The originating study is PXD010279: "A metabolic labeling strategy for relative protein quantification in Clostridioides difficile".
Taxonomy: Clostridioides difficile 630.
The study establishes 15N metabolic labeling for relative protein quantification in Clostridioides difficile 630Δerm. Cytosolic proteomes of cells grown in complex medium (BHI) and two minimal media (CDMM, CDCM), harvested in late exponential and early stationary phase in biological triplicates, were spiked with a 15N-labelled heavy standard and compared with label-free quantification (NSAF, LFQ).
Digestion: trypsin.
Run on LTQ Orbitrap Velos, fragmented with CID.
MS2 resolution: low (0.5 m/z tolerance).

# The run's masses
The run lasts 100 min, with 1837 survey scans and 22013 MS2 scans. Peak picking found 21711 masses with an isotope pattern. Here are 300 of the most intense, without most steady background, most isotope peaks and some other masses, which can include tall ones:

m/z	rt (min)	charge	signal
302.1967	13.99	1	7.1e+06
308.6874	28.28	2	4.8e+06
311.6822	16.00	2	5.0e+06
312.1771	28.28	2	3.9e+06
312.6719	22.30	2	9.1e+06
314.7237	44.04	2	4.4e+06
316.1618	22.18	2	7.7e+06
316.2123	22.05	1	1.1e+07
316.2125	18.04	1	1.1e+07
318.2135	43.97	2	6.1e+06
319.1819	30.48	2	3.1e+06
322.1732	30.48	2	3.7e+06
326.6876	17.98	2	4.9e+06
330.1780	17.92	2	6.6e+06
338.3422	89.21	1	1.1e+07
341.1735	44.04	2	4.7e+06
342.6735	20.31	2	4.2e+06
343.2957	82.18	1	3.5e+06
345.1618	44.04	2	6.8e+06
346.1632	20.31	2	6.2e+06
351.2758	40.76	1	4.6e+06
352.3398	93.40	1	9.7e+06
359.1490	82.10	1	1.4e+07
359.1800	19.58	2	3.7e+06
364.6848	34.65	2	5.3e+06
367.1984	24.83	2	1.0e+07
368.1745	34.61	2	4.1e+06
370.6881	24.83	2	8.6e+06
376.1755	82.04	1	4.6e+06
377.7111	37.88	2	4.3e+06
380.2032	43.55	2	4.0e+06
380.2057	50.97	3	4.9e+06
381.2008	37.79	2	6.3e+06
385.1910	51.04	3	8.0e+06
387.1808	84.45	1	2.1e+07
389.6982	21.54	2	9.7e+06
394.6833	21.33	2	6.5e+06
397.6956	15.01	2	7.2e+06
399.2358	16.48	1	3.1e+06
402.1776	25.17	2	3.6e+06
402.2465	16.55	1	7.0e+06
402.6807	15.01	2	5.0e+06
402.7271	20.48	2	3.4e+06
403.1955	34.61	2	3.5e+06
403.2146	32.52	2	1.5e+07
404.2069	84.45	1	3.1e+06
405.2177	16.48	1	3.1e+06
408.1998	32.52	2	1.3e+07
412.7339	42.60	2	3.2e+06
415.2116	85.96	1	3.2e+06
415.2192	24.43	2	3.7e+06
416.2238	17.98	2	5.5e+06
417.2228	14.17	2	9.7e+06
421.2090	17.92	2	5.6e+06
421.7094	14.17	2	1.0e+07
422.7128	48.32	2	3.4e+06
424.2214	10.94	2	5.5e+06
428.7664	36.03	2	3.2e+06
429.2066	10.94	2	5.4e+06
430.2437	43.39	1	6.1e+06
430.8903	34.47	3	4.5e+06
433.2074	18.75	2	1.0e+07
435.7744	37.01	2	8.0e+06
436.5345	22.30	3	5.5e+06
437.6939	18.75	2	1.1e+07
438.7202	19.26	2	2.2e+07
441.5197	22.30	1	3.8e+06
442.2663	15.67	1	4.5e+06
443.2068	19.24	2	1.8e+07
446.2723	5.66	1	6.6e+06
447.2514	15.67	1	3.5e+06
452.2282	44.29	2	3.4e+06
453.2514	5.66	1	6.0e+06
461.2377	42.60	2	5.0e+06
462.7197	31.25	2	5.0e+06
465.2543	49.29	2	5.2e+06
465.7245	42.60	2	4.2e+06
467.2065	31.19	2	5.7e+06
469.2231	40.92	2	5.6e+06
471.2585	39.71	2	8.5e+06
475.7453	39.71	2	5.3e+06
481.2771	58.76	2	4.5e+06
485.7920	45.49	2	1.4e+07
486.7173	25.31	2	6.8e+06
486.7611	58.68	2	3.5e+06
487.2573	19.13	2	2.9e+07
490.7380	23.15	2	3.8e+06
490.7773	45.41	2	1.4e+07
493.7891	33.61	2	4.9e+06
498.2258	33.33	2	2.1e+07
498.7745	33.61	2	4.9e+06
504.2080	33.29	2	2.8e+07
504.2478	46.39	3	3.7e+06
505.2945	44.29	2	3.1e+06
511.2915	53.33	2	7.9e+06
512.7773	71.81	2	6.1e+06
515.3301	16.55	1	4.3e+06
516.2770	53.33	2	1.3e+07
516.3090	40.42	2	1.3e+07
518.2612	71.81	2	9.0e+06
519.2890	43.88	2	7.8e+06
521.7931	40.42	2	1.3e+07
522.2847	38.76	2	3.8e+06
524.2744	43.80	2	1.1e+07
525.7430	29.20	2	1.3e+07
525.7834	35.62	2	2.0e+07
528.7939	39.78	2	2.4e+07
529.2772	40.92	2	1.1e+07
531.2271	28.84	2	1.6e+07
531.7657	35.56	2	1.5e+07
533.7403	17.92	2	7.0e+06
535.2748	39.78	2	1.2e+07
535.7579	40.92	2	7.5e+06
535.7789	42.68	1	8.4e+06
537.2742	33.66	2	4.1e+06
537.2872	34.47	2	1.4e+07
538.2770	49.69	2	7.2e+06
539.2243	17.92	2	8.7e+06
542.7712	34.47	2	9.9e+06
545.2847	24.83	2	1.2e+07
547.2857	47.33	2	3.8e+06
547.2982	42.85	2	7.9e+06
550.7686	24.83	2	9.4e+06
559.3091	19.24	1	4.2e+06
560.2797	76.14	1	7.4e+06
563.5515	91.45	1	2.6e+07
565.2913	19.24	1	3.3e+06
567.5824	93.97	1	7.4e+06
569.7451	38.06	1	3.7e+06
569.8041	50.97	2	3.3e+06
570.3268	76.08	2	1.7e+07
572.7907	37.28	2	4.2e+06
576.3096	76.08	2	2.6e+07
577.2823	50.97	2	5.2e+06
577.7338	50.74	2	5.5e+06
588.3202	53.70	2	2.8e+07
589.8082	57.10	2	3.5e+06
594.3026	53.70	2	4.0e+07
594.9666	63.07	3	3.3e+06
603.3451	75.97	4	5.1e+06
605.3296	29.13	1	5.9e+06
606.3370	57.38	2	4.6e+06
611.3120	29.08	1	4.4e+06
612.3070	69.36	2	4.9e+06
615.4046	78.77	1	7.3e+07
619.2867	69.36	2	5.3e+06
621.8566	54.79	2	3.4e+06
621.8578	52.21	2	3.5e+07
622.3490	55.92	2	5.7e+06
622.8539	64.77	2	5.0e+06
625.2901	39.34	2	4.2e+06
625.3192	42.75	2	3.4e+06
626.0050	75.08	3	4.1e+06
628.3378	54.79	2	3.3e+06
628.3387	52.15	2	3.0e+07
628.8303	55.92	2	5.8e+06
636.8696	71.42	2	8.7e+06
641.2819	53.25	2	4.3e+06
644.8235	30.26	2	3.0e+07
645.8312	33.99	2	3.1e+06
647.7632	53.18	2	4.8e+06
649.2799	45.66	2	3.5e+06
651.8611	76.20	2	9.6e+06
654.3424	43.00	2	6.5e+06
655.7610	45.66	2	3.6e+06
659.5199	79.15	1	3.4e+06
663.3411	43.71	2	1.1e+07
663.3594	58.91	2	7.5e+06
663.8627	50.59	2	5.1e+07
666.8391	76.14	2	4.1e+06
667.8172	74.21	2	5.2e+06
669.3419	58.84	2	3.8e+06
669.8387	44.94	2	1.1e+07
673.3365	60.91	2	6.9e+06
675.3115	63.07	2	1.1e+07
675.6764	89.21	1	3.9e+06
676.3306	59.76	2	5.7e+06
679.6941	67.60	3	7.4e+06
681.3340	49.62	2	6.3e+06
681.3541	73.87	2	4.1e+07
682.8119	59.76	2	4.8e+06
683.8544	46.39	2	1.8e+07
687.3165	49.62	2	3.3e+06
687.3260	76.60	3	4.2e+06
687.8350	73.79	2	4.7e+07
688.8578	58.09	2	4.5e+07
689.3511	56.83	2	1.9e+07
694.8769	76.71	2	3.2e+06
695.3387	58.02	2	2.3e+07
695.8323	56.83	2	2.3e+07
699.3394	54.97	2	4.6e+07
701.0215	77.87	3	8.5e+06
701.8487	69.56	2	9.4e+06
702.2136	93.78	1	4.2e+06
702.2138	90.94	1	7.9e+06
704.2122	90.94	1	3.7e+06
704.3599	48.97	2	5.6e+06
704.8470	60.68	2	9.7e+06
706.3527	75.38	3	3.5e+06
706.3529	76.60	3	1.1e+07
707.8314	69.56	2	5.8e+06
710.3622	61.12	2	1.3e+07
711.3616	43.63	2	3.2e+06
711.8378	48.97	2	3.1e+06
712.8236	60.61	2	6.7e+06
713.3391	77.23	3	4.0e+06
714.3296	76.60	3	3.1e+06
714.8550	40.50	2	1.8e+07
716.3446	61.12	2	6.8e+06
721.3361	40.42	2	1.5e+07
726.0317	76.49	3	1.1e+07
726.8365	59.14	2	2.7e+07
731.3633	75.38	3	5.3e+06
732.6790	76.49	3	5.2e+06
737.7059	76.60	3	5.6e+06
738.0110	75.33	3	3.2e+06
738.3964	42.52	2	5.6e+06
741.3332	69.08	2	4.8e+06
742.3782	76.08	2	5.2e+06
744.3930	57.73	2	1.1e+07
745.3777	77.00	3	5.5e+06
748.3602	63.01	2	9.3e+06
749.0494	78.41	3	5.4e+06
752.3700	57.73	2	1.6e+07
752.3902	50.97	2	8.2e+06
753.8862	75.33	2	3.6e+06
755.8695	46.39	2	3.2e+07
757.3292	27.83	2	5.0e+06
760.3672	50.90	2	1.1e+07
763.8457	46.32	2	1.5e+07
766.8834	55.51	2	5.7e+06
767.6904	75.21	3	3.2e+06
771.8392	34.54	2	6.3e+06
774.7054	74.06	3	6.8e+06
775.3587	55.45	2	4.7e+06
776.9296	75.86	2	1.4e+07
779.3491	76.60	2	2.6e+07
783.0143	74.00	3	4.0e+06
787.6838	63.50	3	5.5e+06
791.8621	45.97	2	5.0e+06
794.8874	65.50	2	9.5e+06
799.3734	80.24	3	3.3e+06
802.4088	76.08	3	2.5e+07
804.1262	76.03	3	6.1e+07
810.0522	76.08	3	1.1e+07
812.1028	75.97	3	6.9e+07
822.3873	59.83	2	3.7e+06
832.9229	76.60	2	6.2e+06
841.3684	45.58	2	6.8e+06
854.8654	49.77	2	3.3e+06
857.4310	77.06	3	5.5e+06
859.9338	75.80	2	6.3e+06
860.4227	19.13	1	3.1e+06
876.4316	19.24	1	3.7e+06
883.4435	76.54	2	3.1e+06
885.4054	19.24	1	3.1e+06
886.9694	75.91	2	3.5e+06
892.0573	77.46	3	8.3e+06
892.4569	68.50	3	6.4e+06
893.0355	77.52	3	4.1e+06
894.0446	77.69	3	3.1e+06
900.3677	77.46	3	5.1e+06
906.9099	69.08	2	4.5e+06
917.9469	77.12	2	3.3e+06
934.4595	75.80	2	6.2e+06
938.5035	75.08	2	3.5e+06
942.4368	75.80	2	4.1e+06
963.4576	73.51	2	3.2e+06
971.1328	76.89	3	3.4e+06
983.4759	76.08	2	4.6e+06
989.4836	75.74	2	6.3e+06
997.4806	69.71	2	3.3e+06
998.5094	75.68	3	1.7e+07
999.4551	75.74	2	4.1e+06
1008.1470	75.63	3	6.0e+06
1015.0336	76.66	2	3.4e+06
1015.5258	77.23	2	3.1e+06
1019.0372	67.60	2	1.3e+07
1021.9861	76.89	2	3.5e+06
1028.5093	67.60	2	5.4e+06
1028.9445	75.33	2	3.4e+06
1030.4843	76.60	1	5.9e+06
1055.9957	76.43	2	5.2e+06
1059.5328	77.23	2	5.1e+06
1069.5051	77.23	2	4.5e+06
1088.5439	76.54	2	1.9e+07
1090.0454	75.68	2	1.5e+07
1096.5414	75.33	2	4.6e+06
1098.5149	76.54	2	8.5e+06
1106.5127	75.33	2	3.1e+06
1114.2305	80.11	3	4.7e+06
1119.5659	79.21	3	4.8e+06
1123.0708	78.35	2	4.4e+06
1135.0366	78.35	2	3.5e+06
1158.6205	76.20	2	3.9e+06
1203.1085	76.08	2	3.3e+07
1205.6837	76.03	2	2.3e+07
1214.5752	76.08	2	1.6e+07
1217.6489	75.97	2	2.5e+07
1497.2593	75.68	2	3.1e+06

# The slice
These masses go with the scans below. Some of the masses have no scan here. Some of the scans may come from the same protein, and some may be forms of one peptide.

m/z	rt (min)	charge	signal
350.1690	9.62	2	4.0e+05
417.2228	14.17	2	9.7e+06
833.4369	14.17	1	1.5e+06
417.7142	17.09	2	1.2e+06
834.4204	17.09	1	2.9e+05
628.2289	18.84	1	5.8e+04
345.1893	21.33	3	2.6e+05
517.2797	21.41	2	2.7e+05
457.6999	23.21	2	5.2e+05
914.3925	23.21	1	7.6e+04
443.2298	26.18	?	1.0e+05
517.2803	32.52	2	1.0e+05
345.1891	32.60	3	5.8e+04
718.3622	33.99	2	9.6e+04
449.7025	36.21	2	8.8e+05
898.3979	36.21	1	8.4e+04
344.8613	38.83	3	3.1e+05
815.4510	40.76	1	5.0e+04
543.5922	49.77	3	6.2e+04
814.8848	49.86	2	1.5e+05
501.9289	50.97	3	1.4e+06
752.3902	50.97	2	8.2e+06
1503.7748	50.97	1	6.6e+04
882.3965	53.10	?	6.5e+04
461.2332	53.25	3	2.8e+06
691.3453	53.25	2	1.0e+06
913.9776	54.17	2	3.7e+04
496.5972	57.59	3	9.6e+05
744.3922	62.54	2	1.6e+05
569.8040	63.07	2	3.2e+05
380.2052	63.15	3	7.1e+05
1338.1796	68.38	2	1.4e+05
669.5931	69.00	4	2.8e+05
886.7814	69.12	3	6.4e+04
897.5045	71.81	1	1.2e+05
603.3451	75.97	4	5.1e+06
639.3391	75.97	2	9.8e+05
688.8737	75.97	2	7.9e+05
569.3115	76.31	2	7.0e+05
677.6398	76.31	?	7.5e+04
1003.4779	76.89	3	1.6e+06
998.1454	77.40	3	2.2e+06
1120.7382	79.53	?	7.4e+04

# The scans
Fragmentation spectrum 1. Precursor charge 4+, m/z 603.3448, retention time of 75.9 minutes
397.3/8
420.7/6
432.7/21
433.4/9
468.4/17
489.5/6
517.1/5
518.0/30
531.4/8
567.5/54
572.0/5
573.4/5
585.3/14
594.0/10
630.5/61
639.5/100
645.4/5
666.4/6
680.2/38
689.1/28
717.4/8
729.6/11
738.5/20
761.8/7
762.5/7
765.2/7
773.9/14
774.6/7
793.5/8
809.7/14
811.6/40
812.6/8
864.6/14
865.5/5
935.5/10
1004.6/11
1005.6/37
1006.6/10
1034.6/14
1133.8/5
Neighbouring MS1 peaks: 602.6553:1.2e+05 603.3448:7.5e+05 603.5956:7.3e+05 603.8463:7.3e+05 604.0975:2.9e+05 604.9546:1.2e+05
Explained peaks:
  397.3 b8++
  432.7 y8++ or b9++
  468.4 b10++
  518.0 b11++
  567.5 b12++
  630.5 y12-H2O++
  639.5 y12++
  680.2 b7 or y13-H2O++
  689.1 y13++
  717.4 b15++
  729.6 y14-H2O++
  738.5 y14++
  773.9 y15++ or b16++
  793.5 b8
  809.7 y16++
  864.6 y8 or b9
  935.5 b10
  1034.6 b11
  1133.8 b12
Suggested sequence: IAEPIGVIAAVVPTTNPTSTAIFK
ID confidence: good, 90%
Lower-ranked matches: none in contention
Protein: Aldehyde-alcohol dehydrogenase (adhE_1, A0AB74Q8D4)

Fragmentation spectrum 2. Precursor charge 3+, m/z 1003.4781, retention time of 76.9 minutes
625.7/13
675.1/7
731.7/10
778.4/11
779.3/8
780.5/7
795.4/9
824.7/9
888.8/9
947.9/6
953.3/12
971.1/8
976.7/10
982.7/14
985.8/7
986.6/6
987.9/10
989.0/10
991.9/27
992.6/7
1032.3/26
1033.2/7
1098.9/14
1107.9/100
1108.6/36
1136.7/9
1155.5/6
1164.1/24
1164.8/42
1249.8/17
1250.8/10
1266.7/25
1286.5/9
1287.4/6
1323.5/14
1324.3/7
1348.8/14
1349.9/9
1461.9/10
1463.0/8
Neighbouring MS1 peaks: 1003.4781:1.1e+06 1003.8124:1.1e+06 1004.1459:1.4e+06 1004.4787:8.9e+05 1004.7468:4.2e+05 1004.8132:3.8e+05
Explained peaks:
  625.7 y10++
  675.1 y11++
  731.7 y12++
  778.4 b7-NH3
  795.4 b7
  824.7 y14++
  888.8 y15++
  953.3 y16++
  992.6 b18-H2O++
  1032.3 y18++
  1107.9 y19++
  1136.7 y9
  1164.1 y20++
  1249.8 y10
  1250.8 y10 13C
  1323.5 y23++
  1348.8 y11
  1349.9 y11 13C
  1461.9 y12
  1463.0 y12 13C
Suggested sequence: TFDNGM[Oxidation]IC[Trioxidation]ASEQSVIVLENIYNEVKK
ID confidence: tentative, 40%
Lower-ranked matches: none in contention
Protein: Aldehyde-alcohol dehydrogenase (adhE_1, A0AB74Q8D4), if the peptide is right

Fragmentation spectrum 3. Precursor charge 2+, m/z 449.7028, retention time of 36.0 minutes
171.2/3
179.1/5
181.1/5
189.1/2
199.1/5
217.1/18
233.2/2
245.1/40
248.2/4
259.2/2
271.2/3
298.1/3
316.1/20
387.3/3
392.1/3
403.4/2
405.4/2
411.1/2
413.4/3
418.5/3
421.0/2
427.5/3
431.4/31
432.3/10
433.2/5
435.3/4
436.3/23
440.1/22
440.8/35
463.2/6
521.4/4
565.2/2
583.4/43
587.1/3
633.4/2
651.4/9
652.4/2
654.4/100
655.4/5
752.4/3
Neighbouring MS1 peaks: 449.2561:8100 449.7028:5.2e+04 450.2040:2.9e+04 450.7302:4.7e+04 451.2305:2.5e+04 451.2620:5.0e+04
Explained peaks:
  217.1 a2
  245.1 b2
  248.2 y2
  298.1 b3-H2O
  316.1 b3
  436.3 y4
  440.8 precursor-H2O++
  463.2 b4
  565.2 y5-H2O
  583.4 y5
  633.4 b6-H2O
  651.4 b6
  652.4 b6 13C
  654.4 y6
  655.4 y6 13C
  752.4 b7
Suggested sequence: DEAFGMTK
ID confidence: firm, 99%
Lower-ranked matches: none in contention
Protein: Aldehyde-alcohol dehydrogenase (adhE_1, A0AB74Q8D4)

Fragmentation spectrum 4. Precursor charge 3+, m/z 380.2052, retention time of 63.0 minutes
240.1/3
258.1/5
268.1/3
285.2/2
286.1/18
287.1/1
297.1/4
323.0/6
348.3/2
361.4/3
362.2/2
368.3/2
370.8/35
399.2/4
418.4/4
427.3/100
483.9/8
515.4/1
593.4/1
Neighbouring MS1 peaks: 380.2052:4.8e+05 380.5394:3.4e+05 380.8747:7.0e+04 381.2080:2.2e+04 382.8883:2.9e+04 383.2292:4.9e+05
Explained peaks:
  258.1 a3
  268.1 b3-H2O
  286.1 b3
  297.1 y5++
  370.8 y6++
  399.2 b4
  427.3 y7++
  483.9 y8++
  593.4 y5
Suggested sequence: N[Deamidated]GIIFSPHPR
ID confidence: good, 90%
Lower-ranked matches: none in contention
Protein: Aldehyde-alcohol dehydrogenase (adhE_1, A0AB74Q8D4)

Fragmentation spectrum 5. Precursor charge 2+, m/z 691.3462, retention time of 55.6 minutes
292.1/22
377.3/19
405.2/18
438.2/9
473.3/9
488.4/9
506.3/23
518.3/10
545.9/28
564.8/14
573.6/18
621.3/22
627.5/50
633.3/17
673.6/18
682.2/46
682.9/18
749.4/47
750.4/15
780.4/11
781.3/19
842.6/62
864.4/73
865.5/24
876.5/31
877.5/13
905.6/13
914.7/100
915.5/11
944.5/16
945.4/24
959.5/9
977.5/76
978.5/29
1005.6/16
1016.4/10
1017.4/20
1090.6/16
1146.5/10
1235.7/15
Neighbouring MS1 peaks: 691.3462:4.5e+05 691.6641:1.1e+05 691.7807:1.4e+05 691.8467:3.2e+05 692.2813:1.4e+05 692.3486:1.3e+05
Explained peaks:
  292.1 b3
  377.3 y3
  405.2 b4
  488.4 y4-H2O
  506.3 y4
  518.3 b5
  545.9 y9++
  621.3 y5
  627.5 y10++
  633.3 b6
  682.2 precursor-H2O++
  749.4 y6
  750.4 y6 13C
  864.4 y7
  865.5 y7 13C
  876.5 b8
  877.5 b8 13C
  959.5 y8-H2O
  977.5 y8
  978.5 y8 13C
  1005.6 b9
  1090.6 y9
  1235.7 b11 or y10-H2O
Suggested sequence: GAYLLDKDETEK
ID confidence: firm, 99%
Lower-ranked matches: none in contention
Protein: Aldehyde-alcohol dehydrogenase (adhE_1, A0AB74Q8D4)

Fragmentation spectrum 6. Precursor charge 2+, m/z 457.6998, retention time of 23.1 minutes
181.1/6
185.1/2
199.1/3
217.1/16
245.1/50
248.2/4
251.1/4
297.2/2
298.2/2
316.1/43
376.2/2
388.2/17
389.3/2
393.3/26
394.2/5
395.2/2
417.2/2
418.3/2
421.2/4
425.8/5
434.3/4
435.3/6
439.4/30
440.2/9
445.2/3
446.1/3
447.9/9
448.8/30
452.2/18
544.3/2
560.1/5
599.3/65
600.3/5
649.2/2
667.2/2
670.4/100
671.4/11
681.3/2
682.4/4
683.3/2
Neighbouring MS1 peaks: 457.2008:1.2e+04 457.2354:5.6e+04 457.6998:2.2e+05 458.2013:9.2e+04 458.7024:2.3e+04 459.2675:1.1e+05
Against scan 3, this peptide measures about 15.99 Da heavier. Recurring here: scan 3's b2, b3 and y2. Moved by the same mass: scan 3's b6 to 667.2, y4 to 452.2, y5 to 599.3, y6 to 670.4.
Explained peaks:
  217.1 a2
  245.1 b2
  248.2 y2
  316.1 b3
  395.2 y3
  434.3 y4-H2O
  445.2 b4-H2O
  448.8 precursor-H2O++
  452.2 y4
  599.3 y5
  600.3 y5 13C
  667.2 b6
  670.4 y6
  671.4 y6 13C
Suggested sequence: DEAFGM[Oxidation]TK
ID confidence: firm, 99%
Lower-ranked matches: none in contention
Protein: Aldehyde-alcohol dehydrogenase (adhE_1, A0AB74Q8D4)

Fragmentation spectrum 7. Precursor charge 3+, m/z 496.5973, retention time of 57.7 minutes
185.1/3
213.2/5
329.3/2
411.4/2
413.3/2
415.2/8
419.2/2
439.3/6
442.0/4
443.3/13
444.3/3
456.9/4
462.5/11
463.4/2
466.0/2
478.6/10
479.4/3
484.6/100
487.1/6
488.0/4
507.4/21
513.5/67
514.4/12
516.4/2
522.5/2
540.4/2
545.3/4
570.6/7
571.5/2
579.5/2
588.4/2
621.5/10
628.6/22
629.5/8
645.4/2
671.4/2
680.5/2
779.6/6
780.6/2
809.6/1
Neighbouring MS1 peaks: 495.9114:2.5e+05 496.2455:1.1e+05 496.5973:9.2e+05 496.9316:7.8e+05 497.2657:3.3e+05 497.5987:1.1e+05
Explained peaks:
  413.3 b8-H2O++
  439.3 b4-H2O
  456.9 y10-H2O++
  466.0 y10++
  507.4 y11-H2O++
  513.5 y5-H2O
  514.4 y5-H2O 13C
  588.4 y6
  621.5 y13-H2O++ or b13++
  645.4 y7
Suggested sequence: EVDLTLATGGPGMVK
ID confidence: good, 90%
Lower-ranked matches: none in contention
Protein: Aldehyde-alcohol dehydrogenase (adhE_1, A0AB74Q8D4)

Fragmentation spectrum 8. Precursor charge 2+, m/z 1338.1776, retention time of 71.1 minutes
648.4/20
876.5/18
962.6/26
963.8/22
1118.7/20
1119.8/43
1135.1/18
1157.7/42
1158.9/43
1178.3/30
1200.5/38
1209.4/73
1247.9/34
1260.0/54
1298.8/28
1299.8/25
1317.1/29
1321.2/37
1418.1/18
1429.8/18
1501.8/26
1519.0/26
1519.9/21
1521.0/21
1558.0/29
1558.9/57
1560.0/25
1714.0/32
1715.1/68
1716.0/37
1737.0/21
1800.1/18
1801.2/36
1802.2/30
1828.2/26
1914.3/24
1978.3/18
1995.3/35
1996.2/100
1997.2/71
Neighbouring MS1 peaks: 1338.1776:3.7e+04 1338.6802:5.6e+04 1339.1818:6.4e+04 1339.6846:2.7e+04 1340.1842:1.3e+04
Explained peaks:
  648.4 y6
  876.5 y8
  962.6 b10
  1118.7 b12
  1157.7 y11
  1158.9 b13-NH3
  1418.1 b16
  1429.8 y14
  1501.8 b17-NH3
  1519.0 b17
  1519.9 b17 13C
  1558.0 y16
  1714.0 y18
  1800.1 b20
  1978.3 y21-NH3
  1995.3 y21
Suggested sequence: SAYSSGKPAIGVGAGNTPAIIDDSADIK
ID confidence: good, 90%
Lower-ranked matches: none in contention
Protein: Aldehyde-alcohol dehydrogenase (adhE_1, A0AB74Q8D4)

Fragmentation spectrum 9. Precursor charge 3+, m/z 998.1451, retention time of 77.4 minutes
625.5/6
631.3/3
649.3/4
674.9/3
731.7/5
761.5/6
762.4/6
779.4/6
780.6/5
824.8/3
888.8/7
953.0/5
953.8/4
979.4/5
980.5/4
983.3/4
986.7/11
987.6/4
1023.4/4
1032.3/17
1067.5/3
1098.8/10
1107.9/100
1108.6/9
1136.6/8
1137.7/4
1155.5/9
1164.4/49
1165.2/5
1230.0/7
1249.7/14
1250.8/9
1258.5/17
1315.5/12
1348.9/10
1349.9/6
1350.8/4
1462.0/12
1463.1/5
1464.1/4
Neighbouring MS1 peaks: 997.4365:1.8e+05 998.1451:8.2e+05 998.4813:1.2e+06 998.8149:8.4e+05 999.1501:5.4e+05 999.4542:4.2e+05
Explained peaks:
  625.5 y10++
  649.3 b6-NH3
  731.7 y12++
  761.5 b7-H2O
  779.4 b7
  824.8 y14++
  888.8 y15++
  953.0 y16++
  1032.3 y18++
  1107.9 y19++
  1136.6 y9
  1137.7 y9 13C
  1155.5 y20-H2O++
  1164.4 y20++
  1230.0 y21++
  1249.7 y10
  1250.8 y10 13C
  1258.5 y22++
  1315.5 y23++
  1348.9 y11
  1349.9 y11 13C
  1462.0 y12
  1463.1 y12 13C
Suggested sequence: TFDNGMIC[Trioxidation]ASEQSVIVLENIYNEVKK
ID confidence: good, 90%
Lower-ranked matches: none in contention
Protein: Aldehyde-alcohol dehydrogenase (adhE_1, A0AB74Q8D4)

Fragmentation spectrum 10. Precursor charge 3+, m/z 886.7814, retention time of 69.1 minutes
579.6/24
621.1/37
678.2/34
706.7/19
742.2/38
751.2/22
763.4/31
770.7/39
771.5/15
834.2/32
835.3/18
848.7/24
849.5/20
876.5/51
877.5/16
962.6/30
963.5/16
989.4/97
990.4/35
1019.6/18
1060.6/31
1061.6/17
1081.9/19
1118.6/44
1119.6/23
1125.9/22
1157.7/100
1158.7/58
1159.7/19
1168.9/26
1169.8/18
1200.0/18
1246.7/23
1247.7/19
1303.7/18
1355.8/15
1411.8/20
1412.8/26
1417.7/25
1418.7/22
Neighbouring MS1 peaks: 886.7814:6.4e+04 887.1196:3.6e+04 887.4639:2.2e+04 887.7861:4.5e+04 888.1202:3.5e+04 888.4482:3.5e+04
Relative to scan 8, the neutral mass is about 17.02 Da lighter. The peaks in common include scan 8's b10, b12, y8 and y11. Moved by the same mass: that scan's y14 to 1412.8.
Explained peaks:
  579.6 y11++ or b13-H2O++
  763.4 y7
  770.7 y16++
  834.2 y26+++
  876.5 y8
  877.5 y8 13C
  962.6 b10
  963.5 b10 13C
  989.4 y9 or y21++
  1019.6 b11
  1060.6 y10
  1061.6 y10 13C
  1081.9 y23++
  1118.6 b12
  1119.6 b12 13C
  1125.9 y24++
  1157.7 y11
  1158.7 y11 13C
  1200.0 b26++
  1246.7 b14
  1247.7 b14 13C
  1303.7 b15
  1355.8 y13
  1412.8 y14
Suggested sequence: SAYSSGKPAIGVGAGN[Ammonia-loss]TPAIIDDSADIK
ID confidence: fair, 70%
Lower-ranked matches: none in contention
Protein: Aldehyde-alcohol dehydrogenase (adhE_1, A0AB74Q8D4), if the peptide is right

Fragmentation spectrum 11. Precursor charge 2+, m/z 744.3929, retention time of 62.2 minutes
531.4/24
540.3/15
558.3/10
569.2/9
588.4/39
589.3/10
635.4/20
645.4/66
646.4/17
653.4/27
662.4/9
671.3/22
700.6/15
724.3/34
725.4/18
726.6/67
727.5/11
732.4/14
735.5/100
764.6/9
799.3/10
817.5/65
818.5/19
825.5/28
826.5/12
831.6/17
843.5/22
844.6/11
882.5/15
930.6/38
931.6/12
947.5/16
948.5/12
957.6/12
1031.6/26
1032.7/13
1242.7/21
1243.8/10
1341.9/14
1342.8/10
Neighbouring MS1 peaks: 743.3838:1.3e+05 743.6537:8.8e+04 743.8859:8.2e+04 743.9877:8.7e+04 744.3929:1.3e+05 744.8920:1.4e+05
Explained peaks:
  531.4 y5
  540.3 b5-H2O
  558.3 b5
  588.4 y6
  589.3 y6 13C
  645.4 y7
  646.4 y7 13C
  653.4 b6-H2O
  671.3 b6
  735.5 precursor-H2O++
  817.5 y9
  818.5 y9 13C
  825.5 b8-H2O
  826.5 b8-H2O 13C
  843.5 b8
  844.6 b8 13C
  882.5 b9-H2O
  930.6 y10
  931.6 y10 13C
  957.6 b10
  1031.6 y11
  1032.7 y11 13C
  1242.7 b13 or y13-NH3
Suggested sequence: EVDLTLATGGPGMVK
ID confidence: firm, 99%
Lower-ranked matches: none in contention
Protein: Aldehyde-alcohol dehydrogenase (adhE_1, A0AB74Q8D4)

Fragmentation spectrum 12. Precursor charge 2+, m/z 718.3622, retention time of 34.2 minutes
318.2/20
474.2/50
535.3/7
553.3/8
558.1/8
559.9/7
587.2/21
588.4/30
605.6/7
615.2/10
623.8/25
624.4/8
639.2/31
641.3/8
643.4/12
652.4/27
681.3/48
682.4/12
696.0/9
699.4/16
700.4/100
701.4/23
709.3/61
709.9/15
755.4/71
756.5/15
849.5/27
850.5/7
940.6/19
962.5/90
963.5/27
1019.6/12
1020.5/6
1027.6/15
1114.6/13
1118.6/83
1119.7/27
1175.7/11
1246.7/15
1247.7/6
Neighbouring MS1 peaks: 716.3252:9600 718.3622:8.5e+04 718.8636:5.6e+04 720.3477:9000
Compared with scan 8, this peptide measures about 1239.63 Da lighter. The peaks in common include scan 8's b10 and b12. Shifted by that mass: scan 8's y16 to 318.2 (y4 here), y18 to 474.2 (y6 here), y21 to 755.4 (y9 here).
Explained peaks:
  318.2 y4
  474.2 y6
  535.3 b6-H2O
  553.3 b6
  558.1 y13++
  559.9 b12++
  587.2 y7
  588.4 b13++
  639.2 y14++
  641.3 y8-NH3
  652.4 b15++
  681.3 b7
  682.4 b7 13C
  709.3 precursor-H2O++
  755.4 y9
  756.5 y9 13C
  849.5 b9
  850.5 b9 13C
  940.6 y11
  962.5 b10
  963.5 b10 13C
  1019.6 b11
  1020.5 b11 13C
  1027.6 y12
  1114.6 y13
  1118.6 b12
  1119.7 b12 13C
  1175.7 b13
  1246.7 b14
  1247.7 b14 13C
Suggested sequence: SAYSSGKPAIGVGAGN
ID confidence: firm, 99%
Lower-ranked matches: none in contention
Protein: Aldehyde-alcohol dehydrogenase (adhE_1, A0AB74Q8D4)

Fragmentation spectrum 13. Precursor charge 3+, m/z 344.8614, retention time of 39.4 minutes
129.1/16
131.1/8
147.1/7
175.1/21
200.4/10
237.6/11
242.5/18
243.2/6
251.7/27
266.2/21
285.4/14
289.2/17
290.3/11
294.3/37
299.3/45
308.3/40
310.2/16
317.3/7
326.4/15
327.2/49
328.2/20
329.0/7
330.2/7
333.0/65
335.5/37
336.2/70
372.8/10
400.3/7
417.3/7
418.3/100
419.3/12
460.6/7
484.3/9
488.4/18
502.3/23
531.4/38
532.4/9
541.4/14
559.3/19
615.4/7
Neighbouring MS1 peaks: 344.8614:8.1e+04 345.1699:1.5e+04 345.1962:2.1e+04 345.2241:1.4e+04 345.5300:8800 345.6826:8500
Explained peaks:
  129.1 y1-H2O
  147.1 y1
  251.7 b5++
  266.2 y5++
  289.2 y3
  299.3 b6-H2O++
  308.3 b6++
  372.8 b7++
  400.3 y4-H2O
  417.3 y8++
  418.3 y4
  419.3 y4 13C
  484.3 b5-H2O
  502.3 b5
  531.4 y5
  532.4 y5 13C
  615.4 b6
Suggested sequence: AKNSTIEAAK
ID confidence: firm, 99%
Lower-ranked matches: none in contention
Protein: Aldehyde-alcohol dehydrogenase (adhE_1, A0AB74Q8D4)

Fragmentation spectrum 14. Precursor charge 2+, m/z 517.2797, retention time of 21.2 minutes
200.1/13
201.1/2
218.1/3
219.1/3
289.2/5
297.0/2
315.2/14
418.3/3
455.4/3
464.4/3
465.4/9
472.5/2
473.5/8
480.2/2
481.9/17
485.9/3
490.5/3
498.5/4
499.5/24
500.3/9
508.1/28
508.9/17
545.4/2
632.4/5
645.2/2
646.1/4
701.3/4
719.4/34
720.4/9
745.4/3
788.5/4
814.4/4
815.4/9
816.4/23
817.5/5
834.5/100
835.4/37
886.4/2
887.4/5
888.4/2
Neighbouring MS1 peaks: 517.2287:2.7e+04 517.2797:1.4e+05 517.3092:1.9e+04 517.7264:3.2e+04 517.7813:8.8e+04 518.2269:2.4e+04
Explained peaks:
  200.1 b2
  218.1 y2
  289.2 y3
  315.2 b3
  418.3 y4
  481.9 y9++
  508.1 precursor-H2O++
  632.4 y6
  701.3 y7-H2O
  719.4 y7
  720.4 y7 13C
  745.4 b7
  788.5 a8
  816.4 b8
  834.5 y8
  835.4 y8 13C
  887.4 b9
  888.4 b9 13C
Suggested sequence: AKN[Deamidated]STIEAAK
ID confidence: firm, 99%
Lower-ranked matches: none in contention
Protein: Aldehyde-alcohol dehydrogenase (adhE_1, A0AB74Q8D4)

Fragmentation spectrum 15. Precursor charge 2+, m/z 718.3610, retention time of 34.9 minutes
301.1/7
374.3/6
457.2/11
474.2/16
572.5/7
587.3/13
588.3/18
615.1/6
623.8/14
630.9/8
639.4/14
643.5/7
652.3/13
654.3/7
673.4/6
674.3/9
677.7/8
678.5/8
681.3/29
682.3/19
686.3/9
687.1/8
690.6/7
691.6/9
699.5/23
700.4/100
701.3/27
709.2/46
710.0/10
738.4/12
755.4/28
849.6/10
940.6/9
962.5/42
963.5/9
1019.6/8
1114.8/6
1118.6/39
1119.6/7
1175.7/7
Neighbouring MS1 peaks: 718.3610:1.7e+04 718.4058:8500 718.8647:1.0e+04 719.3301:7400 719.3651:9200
The same precursor as scan 12. Recurring here: scan 12's b13++, b15++, y6, y7, y9, y11, y13 and y14++.
Explained peaks:
  301.1 y4-NH3
  457.2 y6-NH3
  474.2 y6
  587.3 y7
  588.3 b13++
  639.4 y14++
  652.3 b15++
  681.3 b7
  709.2 precursor-H2O++
  738.4 y9-NH3
  755.4 y9
  849.6 b9
  940.6 y11
  962.5 b10
  963.5 b10 13C
  1019.6 b11
  1114.8 y13
  1118.6 b12
  1119.6 b12 13C
  1175.7 b13
Suggested sequence: SAYSSGKPAIGVGAGN
ID confidence: firm, 99%
Lower-ranked matches: none in contention
Protein: Aldehyde-alcohol dehydrogenase (adhE_1, A0AB74Q8D4)

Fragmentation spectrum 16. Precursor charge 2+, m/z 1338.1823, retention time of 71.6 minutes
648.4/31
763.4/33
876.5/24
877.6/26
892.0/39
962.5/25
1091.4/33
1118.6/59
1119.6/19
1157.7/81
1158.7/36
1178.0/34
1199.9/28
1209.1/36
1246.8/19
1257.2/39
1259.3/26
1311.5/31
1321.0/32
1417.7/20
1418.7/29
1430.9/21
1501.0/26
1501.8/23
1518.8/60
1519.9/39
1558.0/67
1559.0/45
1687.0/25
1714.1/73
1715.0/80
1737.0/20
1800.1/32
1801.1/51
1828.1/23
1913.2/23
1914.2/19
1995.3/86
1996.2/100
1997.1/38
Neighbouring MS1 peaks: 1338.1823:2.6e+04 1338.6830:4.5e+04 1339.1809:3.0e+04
Same precursor as scan 8. Recurring here: scan 8's b17, b20, y6, y8, y11, y16, y18 and y21.
Explained peaks:
  648.4 y6
  763.4 y7
  876.5 y8
  962.5 b10
  1118.6 b12
  1119.6 b12 13C
  1157.7 y11
  1158.7 y11 13C
  1178.0 y25++
  1246.8 b14
  1259.3 y26++
  1417.7 b16
  1501.0 y15
  1518.8 b17
  1519.9 b17 13C
  1558.0 y16
  1559.0 y16 13C
  1687.0 b19
  1714.1 y18
  1715.0 y18 13C
  1800.1 b20
  1913.2 b21
  1914.2 b21 13C
  1995.3 y21
  1996.2 y21 13C
Suggested sequence: SAYSSGKPAIGVGAGNTPAIIDDSADIK
ID confidence: firm, 99%
Lower-ranked matches: none in contention
Protein: Aldehyde-alcohol dehydrogenase (adhE_1, A0AB74Q8D4)

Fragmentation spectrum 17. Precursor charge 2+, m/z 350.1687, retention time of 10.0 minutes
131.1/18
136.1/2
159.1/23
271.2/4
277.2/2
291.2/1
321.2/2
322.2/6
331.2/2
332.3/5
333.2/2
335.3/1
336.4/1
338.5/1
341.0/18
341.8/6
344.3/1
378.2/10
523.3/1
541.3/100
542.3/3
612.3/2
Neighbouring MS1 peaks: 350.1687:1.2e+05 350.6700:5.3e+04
Compared with scan 12, this peptide measures about 736.39 Da lighter. Shifted by that mass, divided by the ion's charge: that scan's y12 to 291.2 (y3 here), y13 to 378.2 (y4 here), y14++ to 271.2 (y5++ here).
Explained peaks:
  131.1 a2
  136.1 Imm-Y
  159.1 b2
  271.2 y5++
  291.2 y3
  322.2 b3
  341.0 precursor-H2O++
  378.2 y4
  541.3 y5
  542.3 y5 13C
Suggested sequence: SAYSSGK
ID confidence: firm, 98%
Lower-ranked matches: none in contention
Protein: Aldehyde-alcohol dehydrogenase (adhE_1, A0AB74Q8D4)

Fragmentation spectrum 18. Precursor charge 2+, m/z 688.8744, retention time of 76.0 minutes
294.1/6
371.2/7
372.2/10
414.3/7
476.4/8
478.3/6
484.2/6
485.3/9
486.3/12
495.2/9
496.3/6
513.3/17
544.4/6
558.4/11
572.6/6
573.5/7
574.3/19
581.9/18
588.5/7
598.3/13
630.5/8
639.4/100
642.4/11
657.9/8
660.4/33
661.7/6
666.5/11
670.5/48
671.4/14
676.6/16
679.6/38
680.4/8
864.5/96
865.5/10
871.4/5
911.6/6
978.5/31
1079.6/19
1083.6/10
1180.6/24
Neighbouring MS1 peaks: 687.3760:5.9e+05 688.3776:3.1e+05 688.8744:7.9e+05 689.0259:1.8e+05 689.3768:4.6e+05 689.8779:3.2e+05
Explained peaks:
  294.1 y2
  371.2 a4
  478.3 y4
  485.3 a5
  495.2 b5-H2O
  513.3 b5
  581.9 y11-H2O++
  630.5 y12-H2O++
  639.4 y12++
  666.5 y6
  679.6 precursor-H2O++
  864.5 y8
  865.5 y8 13C
  871.4 a9
  978.5 y9
  1079.6 y10
  1083.6 b11
  1180.6 y11
Suggested sequence: VPTTNPTSTAIFK
ID confidence: firm, 99%
Lower-ranked matches: none in contention
Protein: Aldehyde-alcohol dehydrogenase (adhE_1, A0AB74Q8D4)

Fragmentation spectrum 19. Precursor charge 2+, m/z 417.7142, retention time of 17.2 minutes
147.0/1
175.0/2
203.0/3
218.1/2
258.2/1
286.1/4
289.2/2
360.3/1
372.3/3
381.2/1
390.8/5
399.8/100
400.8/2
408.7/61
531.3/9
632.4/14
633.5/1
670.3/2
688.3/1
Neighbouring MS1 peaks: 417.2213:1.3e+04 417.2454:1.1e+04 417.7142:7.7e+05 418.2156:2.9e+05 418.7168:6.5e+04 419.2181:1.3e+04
Compared with scan 14, the neutral mass is about 199.13 Da lighter. Shared peaks include scan 14's y2, y3 and y6. Shifted by that mass: scan 14's b9 to 688.3 (b7 here).
Explained peaks:
  175.0 a2
  203.0 b2
  218.1 y2
  286.1 b3-H2O
  289.2 y3
  408.7 precursor-H2O++
  531.3 y5
  632.4 y6
  633.5 y6 13C
  670.3 b7-H2O
  688.3 b7
Suggested sequence: N[Deamidated]STIEAAK
ID confidence: firm, 98%
Lower-ranked matches: none in contention
Protein: Aldehyde-alcohol dehydrogenase (adhE_1, A0AB74Q8D4)

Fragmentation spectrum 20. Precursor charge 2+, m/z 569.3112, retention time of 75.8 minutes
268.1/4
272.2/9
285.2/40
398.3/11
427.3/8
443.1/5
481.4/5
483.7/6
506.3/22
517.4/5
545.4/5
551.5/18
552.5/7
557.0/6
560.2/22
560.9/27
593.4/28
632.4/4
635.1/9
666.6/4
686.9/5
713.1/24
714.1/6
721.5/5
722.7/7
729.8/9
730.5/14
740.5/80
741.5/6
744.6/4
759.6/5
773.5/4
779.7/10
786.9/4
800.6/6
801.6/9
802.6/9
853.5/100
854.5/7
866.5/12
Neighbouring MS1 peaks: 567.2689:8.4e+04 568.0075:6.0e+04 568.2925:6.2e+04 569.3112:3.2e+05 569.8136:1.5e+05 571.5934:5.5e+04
Explained peaks:
  268.1 b3-NH3
  272.2 y2
  285.2 b3
  398.3 b4
  427.3 y7++
  506.3 y4
  517.4 a5
  545.4 b5
  560.2 precursor-H2O++
  593.4 y5
  632.4 b6
  740.5 y6
  741.5 y6 13C
  853.5 y7
  854.5 y7 13C
  866.5 b8
Suggested sequence: NGIIFSPHPR
ID confidence: firm, 99%
Lower-ranked matches: none in contention
Protein: Aldehyde-alcohol dehydrogenase (adhE_1, A0AB74Q8D4)

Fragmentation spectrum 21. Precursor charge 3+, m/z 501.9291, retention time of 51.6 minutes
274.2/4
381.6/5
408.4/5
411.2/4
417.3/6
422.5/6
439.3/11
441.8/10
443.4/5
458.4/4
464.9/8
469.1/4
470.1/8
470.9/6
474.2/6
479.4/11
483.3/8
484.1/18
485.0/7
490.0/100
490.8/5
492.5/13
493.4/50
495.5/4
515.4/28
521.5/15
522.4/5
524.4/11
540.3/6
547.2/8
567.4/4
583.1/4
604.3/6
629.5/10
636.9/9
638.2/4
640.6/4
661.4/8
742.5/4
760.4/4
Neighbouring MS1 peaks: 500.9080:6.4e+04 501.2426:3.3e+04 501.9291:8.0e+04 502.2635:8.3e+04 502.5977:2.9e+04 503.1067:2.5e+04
Explained peaks:
  417.3 y9++
  439.3 b4-H2O
  441.8 b9-H2O++
  464.9 y10-H2O++
  479.4 b10++
  515.4 y11-H2O++
  524.4 y11++
  540.3 b5-H2O
  604.3 y6
  661.4 y7
  742.5 b7
Suggested sequence: EVDLTLATGGPGM[Oxidation]VK
ID confidence: firm, 98%
Lower-ranked matches: none in contention
Protein: Aldehyde-alcohol dehydrogenase (adhE_1, A0AB74Q8D4)

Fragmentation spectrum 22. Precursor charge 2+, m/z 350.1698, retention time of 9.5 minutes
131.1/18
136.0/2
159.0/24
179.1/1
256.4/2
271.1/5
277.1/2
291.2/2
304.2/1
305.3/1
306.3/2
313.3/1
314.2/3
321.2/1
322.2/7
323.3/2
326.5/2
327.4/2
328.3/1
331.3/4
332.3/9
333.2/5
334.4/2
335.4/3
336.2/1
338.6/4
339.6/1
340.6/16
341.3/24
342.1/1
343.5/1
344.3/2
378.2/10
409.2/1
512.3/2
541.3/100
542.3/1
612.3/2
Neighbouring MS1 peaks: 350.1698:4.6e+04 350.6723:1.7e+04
The same precursor as scan 17. The peaks in common include scan 17's b2, b3, y4, y5 and y5++.
Explained peaks:
  131.1 a2
  159.0 b2
  271.1 y5++
  322.2 b3
  341.3 precursor-H2O++
  378.2 y4
  541.3 y5
  542.3 y5 13C
Suggested sequence: SAYSSGK
ID confidence: good, 95%
Lower-ranked matches: none in contention
Protein: Aldehyde-alcohol dehydrogenase (adhE_1, A0AB74Q8D4)

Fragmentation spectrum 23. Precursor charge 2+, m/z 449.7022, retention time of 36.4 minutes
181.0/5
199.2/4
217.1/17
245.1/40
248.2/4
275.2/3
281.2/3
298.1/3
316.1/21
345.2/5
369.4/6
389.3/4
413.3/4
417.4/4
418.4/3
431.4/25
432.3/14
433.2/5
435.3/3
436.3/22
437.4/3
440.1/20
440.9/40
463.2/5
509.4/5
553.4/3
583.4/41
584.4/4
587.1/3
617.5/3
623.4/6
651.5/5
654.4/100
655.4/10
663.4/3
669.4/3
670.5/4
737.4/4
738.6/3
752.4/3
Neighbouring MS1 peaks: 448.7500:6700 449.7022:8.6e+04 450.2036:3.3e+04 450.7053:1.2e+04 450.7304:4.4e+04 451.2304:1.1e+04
The same precursor as scan 3 and at about the same time. Recurring here: scan 3's b2, b3, b4, b7, y2, y4, y5 and y6.
Explained peaks:
  217.1 a2
  245.1 b2
  248.2 y2
  298.1 b3-H2O
  316.1 b3
  436.3 y4
  437.4 y4 13C
  440.9 precursor-H2O++
  463.2 b4
  583.4 y5
  584.4 y5 13C
  654.4 y6
  655.4 y6 13C
  752.4 b7
Suggested sequence: DEAFGMTK
ID confidence: firm, 99%
Lower-ranked matches: none in contention
Protein: Aldehyde-alcohol dehydrogenase (adhE_1, A0AB74Q8D4)

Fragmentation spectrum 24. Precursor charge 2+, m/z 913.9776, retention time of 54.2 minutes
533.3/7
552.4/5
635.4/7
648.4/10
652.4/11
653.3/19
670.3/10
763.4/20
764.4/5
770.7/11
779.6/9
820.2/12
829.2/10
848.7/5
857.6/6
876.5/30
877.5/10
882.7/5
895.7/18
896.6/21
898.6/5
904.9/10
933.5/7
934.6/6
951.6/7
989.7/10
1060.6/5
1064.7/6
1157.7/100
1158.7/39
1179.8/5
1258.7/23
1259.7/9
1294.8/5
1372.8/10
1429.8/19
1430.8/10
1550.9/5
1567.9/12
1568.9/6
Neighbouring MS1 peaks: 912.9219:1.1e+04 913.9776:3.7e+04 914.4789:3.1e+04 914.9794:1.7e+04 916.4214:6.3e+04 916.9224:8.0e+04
Against scan 8, the neutral mass is about 848.40 Da lighter. Shared peaks include scan 8's y6, y8, y11 and y14. Shifted by that mass: scan 8's b17 to 670.3 (b8 here), b20 to 951.6 (b11 here).
Explained peaks:
  533.3 y5
  552.4 b7-NH3
  648.4 y6
  652.4 b8-H2O
  653.3 b8-NH3
  670.3 b8
  763.4 y7
  764.4 y7 13C
  779.6 y16++
  820.2 y17-H2O++
  829.2 y17++
  848.7 y18-H2O++
  857.6 y18++
  876.5 y8
  877.5 y8 13C
  904.9 precursor-H2O++
  933.5 b11-H2O
  951.6 b11
  989.7 y9
  1060.6 y10
  1064.7 b12
  1157.7 y11
  1158.7 y11 13C
  1179.8 b13
  1258.7 y12
  1259.7 y12 13C
  1294.8 b14
  1372.8 y13
  1429.8 y14
  1430.8 y14 13C
  1550.9 b17-NH3
  1567.9 b17
  1568.9 b17 13C
Suggested sequence: IGVGAGNTPAIIDDSADIK
ID confidence: firm, 99%
Lower-ranked matches: none in contention
Protein: Aldehyde-alcohol dehydrogenase (adhE_1, A0AB74Q8D4)

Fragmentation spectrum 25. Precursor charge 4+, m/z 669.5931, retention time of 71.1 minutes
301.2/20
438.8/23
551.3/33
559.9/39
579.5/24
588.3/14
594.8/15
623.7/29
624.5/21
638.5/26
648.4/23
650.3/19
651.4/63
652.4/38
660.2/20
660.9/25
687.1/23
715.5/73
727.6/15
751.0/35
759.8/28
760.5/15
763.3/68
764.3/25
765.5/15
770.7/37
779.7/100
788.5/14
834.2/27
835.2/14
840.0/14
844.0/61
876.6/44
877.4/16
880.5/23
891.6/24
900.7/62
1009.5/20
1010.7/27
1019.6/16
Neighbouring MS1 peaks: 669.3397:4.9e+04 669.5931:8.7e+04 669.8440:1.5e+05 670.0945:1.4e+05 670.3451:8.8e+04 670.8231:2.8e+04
Same neutral mass as scan 16, in a different charge state and at about the same time. Shared peaks include scan 16's y6, y7 and y8.
Explained peaks:
  438.8 y8++
  559.9 b12++
  579.5 y11++ or b13-H2O++
  588.3 b13++
  623.7 b14++
  648.4 y6
  687.1 y13++
  715.5 y14++
  727.6 y23+++
  751.0 y15++
  759.8 b17++
  763.3 y7
  764.3 y7 13C
  779.7 y16++
  840.0 y26+++
  844.0 b19++
  876.6 y8
  877.4 y8 13C
  891.6 b20-H2O++
  900.7 b20++
  1019.6 b11
Suggested sequence: SAYSSGKPAIGVGAGNTPAIIDDSADIK
ID confidence: good, 90%
Lower-ranked matches: none in contention
Protein: Aldehyde-alcohol dehydrogenase (adhE_1, A0AB74Q8D4)

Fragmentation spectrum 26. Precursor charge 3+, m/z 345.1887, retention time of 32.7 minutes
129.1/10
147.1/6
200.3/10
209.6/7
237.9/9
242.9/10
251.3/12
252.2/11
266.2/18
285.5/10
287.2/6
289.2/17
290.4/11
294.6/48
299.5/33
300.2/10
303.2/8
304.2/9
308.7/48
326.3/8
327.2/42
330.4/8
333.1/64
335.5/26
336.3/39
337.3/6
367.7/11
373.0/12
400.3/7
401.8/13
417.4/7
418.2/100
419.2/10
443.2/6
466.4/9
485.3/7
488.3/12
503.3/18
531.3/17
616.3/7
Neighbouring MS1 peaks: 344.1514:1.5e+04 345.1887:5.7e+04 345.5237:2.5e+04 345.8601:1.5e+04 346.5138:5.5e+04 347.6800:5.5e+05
Compared with scan 13, this peptide measures about 0.98 Da heavier. Shared peaks include scan 13's b6++, y1, y3, y4, y5 and y5++.
Explained peaks:
  129.1 y1-H2O
  147.1 y1
  209.6 y4++
  266.2 y5++
  287.2 a3
  289.2 y3
  308.7 b6++
  418.2 y4
  419.2 y4 13C
  485.3 b5-H2O
  503.3 b5
  531.3 y5
  616.3 b6
Suggested sequence: AKN[Deamidated]STIEAAK
ID confidence: good, 95%
Lower-ranked matches: none in contention
Protein: Aldehyde-alcohol dehydrogenase (adhE_1, A0AB74Q8D4)

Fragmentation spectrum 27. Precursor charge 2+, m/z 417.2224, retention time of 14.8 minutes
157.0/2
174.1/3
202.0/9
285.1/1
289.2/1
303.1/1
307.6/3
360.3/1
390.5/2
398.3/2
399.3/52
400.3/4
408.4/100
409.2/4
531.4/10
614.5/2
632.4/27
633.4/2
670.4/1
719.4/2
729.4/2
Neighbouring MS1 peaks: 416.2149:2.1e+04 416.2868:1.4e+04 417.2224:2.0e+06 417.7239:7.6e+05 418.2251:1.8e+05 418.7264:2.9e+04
Compared with scan 19, the neutral mass is about 0.98 Da lighter. Shared peaks include that scan's y3, y5 and y6.
Explained peaks:
  174.1 a2
  202.0 b2
  285.1 b3-H2O
  289.2 y3
  303.1 b3
  307.6 y6-H2O++
  398.3 b4-H2O
  408.4 precursor-H2O++
  531.4 y5
  614.5 y6-H2O
  632.4 y6
  633.4 y6 13C
Suggested sequence: NSTIEAAK
ID confidence: firm, 99%
Lower-ranked matches: none in contention
Protein: Aldehyde-alcohol dehydrogenase (adhE_1, A0AB74Q8D4)

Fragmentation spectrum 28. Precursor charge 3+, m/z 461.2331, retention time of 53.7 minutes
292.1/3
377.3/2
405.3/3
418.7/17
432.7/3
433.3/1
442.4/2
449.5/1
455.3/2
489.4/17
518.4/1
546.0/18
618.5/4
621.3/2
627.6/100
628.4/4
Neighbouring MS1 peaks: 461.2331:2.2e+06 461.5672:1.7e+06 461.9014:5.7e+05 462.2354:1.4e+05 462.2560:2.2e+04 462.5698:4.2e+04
Same neutral mass as scan 5, at another charge, but 2 min earlier. Recurring here: scan 5's b3, b4, b5, y3, y5, y9++ and y10++.
Explained peaks:
  292.1 b3
  377.3 y3
  405.3 b4
  418.7 y10+++
  432.7 y7++
  489.4 y8++
  518.4 b5
  546.0 y9++
  621.3 y5
  627.6 y10++
Suggested sequence: GAYLLDKDETEK
ID confidence: firm, 99%
Lower-ranked matches: none in contention
Protein: Aldehyde-alcohol dehydrogenase (adhE_1, A0AB74Q8D4)

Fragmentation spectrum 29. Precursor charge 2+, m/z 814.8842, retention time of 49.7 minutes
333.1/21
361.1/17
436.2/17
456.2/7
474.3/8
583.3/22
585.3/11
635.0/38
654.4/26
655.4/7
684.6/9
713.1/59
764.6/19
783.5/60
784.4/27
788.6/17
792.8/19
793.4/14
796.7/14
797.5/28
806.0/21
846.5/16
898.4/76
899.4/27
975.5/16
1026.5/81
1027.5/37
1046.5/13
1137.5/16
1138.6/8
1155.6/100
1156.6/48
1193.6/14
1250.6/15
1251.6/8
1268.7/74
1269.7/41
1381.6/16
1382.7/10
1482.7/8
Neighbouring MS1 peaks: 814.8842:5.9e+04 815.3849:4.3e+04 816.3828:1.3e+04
Against scan 3, the neutral mass is about 730.36 Da heavier. The peaks in common include scan 3's y4, y5 and y6. Shifted by that mass: that scan's b2 to 975.5 (b9 here), b3 to 1046.5 (b10 here), b4 to 1193.6 (b11 here), b6 to 1381.6 (b13 here), b7 to 1482.7 (b14 here).
Explained peaks:
  333.1 a4
  361.1 b4
  436.2 y4
  456.2 b5-H2O
  474.3 b5
  583.3 y5
  585.3 b6-H2O
  635.0 y11++
  654.4 y6
  655.4 y6 13C
  684.6 y12++
  713.1 y13++
  764.6 y14++
  783.5 y7
  784.4 y7 13C
  806.0 precursor-H2O++
  846.5 b8
  898.4 y8
  899.4 y8 13C
  975.5 b9
  1026.5 y9
  1027.5 y9 13C
  1046.5 b10
  1137.5 y10-H2O
  1155.6 y10
  1156.6 y10 13C
  1193.6 b11
  1250.6 b12
  1268.7 y11
  1269.7 y11 13C
  1381.6 b13
  1382.7 b13 13C
  1482.7 b14
Suggested sequence: TCGVIEKDEAFGMTK
ID confidence: firm, 99%
Lower-ranked matches: none in contention
Protein: Aldehyde-alcohol dehydrogenase (adhE_1, A0AB74Q8D4)

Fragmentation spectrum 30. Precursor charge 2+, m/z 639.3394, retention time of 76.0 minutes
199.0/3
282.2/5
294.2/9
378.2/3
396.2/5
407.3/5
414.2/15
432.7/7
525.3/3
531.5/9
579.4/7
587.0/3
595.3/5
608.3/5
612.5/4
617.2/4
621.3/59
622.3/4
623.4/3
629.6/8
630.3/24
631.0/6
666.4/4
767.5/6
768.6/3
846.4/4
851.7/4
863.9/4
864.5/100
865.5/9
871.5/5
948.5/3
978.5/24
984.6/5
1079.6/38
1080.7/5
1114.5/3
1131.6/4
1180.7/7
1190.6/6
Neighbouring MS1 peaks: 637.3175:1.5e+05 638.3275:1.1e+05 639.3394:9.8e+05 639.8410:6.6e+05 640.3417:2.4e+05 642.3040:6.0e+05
Compared with scan 18, the neutral mass is about 99.07 Da lighter. The two peak together, so the shorter may have broken off the longer in the ion source. Recurring here: scan 18's y2, y6, y8, y9, y10 and y11. Moved by the same mass: scan 18's b5 to 414.2 (b4 here), b11 to 984.6 (b10 here).
Explained peaks:
  199.0 b2
  282.2 b3-H2O
  294.2 y2
  396.2 b4-H2O
  407.3 y3
  414.2 b4
  432.7 y8++
  531.5 y10-H2O++
  579.4 y5
  595.3 b6-NH3
  630.3 precursor-H2O++
  666.4 y6
  767.5 y7
  768.6 y7 13C
  864.5 y8
  865.5 y8 13C
  871.5 b9
  978.5 y9
  984.6 b10
  1079.6 y10
  1080.7 y10 13C
  1114.5 b11-NH3
  1131.6 b11
  1180.7 y11
Suggested sequence: PTTNPTSTAIFK
ID confidence: firm, 99%
Lower-ranked matches: none in contention
Protein: Aldehyde-alcohol dehydrogenase (adhE_1, A0AB74Q8D4)

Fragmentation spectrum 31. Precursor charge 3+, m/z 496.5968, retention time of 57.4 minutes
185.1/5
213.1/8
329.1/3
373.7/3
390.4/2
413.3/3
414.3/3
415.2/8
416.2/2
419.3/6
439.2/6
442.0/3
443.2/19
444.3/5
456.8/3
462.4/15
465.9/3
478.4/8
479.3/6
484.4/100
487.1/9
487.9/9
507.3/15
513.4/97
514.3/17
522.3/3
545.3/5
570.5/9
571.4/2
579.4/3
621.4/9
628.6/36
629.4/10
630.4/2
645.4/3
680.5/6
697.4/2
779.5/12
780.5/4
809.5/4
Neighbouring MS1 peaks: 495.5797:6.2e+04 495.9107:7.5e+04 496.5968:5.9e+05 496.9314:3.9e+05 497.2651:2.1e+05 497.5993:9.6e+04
Explained peaks:
  373.7 y8++
  439.2 b4-H2O
  465.9 y10++
  507.3 y11-H2O++
  513.4 y5-H2O
  514.3 y5-H2O 13C
  645.4 y7
Suggested sequence: EVDLTLATGGPGMVK
ID confidence: good, 90%
Lower-ranked matches: none in contention
Protein: Aldehyde-alcohol dehydrogenase (adhE_1, A0AB74Q8D4)

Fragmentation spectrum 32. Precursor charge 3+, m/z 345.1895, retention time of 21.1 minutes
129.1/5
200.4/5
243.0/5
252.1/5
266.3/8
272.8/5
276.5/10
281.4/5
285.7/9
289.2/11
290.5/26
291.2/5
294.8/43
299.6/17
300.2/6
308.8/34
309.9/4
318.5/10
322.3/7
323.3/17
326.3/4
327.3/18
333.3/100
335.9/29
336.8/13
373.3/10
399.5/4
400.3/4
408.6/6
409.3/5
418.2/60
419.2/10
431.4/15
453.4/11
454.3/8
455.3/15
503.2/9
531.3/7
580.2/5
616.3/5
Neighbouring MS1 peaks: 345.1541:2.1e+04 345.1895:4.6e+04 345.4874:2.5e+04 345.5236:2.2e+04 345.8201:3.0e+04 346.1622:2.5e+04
The same precursor as scan 26, but 12 min earlier. Shared peaks include scan 26's b5, b6, b6++, y3, y4, y5 and y5++.
Explained peaks:
  129.1 y1-H2O
  252.1 b5++
  266.3 y5++
  289.2 y3
  299.6 b6-H2O++
  308.8 b6++
  373.3 b7++
  418.2 y4
  419.2 y4 13C
  503.2 b5
  531.3 y5
  616.3 b6
Suggested sequence: AKN[Deamidated]STIEAAK
ID confidence: good, 95%
Lower-ranked matches: none in contention
Protein: Aldehyde-alcohol dehydrogenase (adhE_1, A0AB74Q8D4)

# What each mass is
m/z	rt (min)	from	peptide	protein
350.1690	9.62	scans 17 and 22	SAYSSGK	Aldehyde-alcohol dehydrogenase (A0AB74Q8D4)
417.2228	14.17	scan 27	NSTIEAAK	Aldehyde-alcohol dehydrogenase (A0AB74Q8D4)
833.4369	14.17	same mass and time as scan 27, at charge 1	NSTIEAAK	Aldehyde-alcohol dehydrogenase (A0AB74Q8D4)
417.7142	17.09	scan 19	N[Deamidated]STIEAAK	Aldehyde-alcohol dehydrogenase (A0AB74Q8D4)
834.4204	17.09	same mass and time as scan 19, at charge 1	N[Deamidated]STIEAAK	Aldehyde-alcohol dehydrogenase (A0AB74Q8D4)
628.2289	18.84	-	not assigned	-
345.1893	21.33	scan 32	AKN[Deamidated]STIEAAK	Aldehyde-alcohol dehydrogenase (A0AB74Q8D4)
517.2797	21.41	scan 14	AKN[Deamidated]STIEAAK	Aldehyde-alcohol dehydrogenase (A0AB74Q8D4)
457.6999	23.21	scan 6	DEAFGM[Oxidation]TK	Aldehyde-alcohol dehydrogenase (A0AB74Q8D4)
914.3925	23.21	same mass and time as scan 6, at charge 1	DEAFGM[Oxidation]TK	Aldehyde-alcohol dehydrogenase (A0AB74Q8D4)
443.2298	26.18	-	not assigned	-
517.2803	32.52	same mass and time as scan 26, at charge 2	AKN[Deamidated]STIEAAK	Aldehyde-alcohol dehydrogenase (A0AB74Q8D4)
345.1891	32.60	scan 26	AKN[Deamidated]STIEAAK	Aldehyde-alcohol dehydrogenase (A0AB74Q8D4)
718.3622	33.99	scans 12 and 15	SAYSSGKPAIGVGAGN	Aldehyde-alcohol dehydrogenase (A0AB74Q8D4)
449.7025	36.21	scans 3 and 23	DEAFGMTK	Aldehyde-alcohol dehydrogenase (A0AB74Q8D4)
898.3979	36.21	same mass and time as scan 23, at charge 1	DEAFGMTK	Aldehyde-alcohol dehydrogenase (A0AB74Q8D4)
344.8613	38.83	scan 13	AKNSTIEAAK	Aldehyde-alcohol dehydrogenase (A0AB74Q8D4)
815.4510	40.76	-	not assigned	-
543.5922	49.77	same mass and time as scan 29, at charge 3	TCGVIEKDEAFGMTK	Aldehyde-alcohol dehydrogenase (A0AB74Q8D4)
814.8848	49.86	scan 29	TCGVIEKDEAFGMTK	Aldehyde-alcohol dehydrogenase (A0AB74Q8D4)
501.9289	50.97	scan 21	EVDLTLATGGPGM[Oxidation]VK	Aldehyde-alcohol dehydrogenase (A0AB74Q8D4)
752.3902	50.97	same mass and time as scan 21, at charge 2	EVDLTLATGGPGM[Oxidation]VK	Aldehyde-alcohol dehydrogenase (A0AB74Q8D4)
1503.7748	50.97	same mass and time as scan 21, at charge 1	EVDLTLATGGPGM[Oxidation]VK	Aldehyde-alcohol dehydrogenase (A0AB74Q8D4)
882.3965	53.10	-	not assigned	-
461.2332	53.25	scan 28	GAYLLDKDETEK	Aldehyde-alcohol dehydrogenase (A0AB74Q8D4)
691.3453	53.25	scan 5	GAYLLDKDETEK	Aldehyde-alcohol dehydrogenase (A0AB74Q8D4)
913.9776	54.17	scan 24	IGVGAGNTPAIIDDSADIK	Aldehyde-alcohol dehydrogenase (A0AB74Q8D4)
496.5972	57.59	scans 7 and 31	EVDLTLATGGPGMVK	Aldehyde-alcohol dehydrogenase (A0AB74Q8D4)
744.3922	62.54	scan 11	EVDLTLATGGPGMVK	Aldehyde-alcohol dehydrogenase (A0AB74Q8D4)
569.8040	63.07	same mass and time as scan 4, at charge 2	N[Deamidated]GIIFSPHPR	Aldehyde-alcohol dehydrogenase (A0AB74Q8D4)
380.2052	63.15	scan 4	N[Deamidated]GIIFSPHPR	Aldehyde-alcohol dehydrogenase (A0AB74Q8D4)
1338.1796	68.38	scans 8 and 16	SAYSSGKPAIGVGAGNTPAIIDDSADIK	Aldehyde-alcohol dehydrogenase (A0AB74Q8D4)
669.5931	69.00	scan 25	SAYSSGKPAIGVGAGNTPAIIDDSADIK	Aldehyde-alcohol dehydrogenase (A0AB74Q8D4)
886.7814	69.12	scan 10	SAYSSGKPAIGVGAGN[Ammonia-loss]TPAIIDDSADIK (uncertain)	Aldehyde-alcohol dehydrogenase (A0AB74Q8D4), if the peptide is right
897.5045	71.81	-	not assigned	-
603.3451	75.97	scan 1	IAEPIGVIAAVVPTTNPTSTAIFK	Aldehyde-alcohol dehydrogenase (A0AB74Q8D4)
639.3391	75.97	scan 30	PTTNPTSTAIFK	Aldehyde-alcohol dehydrogenase (A0AB74Q8D4)
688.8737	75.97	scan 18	VPTTNPTSTAIFK	Aldehyde-alcohol dehydrogenase (A0AB74Q8D4)
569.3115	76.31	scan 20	NGIIFSPHPR	Aldehyde-alcohol dehydrogenase (A0AB74Q8D4)
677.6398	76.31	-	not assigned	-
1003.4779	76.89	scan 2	TFDNGM[Oxidation]IC[Trioxidation]ASEQSVIVLENIYNEVKK (only a guess)	Aldehyde-alcohol dehydrogenase (A0AB74Q8D4), if the peptide is right
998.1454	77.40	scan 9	TFDNGMIC[Trioxidation]ASEQSVIVLENIYNEVKK	Aldehyde-alcohol dehydrogenase (A0AB74Q8D4)
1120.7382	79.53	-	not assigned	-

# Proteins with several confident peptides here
- Scans 1, 3, 4, 5, 6, 7, 8, 9, 11, 12, 13, 14, 15, 16, 17, 18, 19, 20, 21, 22, 23, 24, 25, 26, 27, 28, 29, 30, 31 and 32: 15 peptides of Aldehyde-alcohol dehydrogenase (adhE_1, A0AB74Q8D4). These scans cover residues 107-145, 154-173, 206-248, 259-284 and 290-301 of its 884 residues. Scans 2 and 10 may belong here too.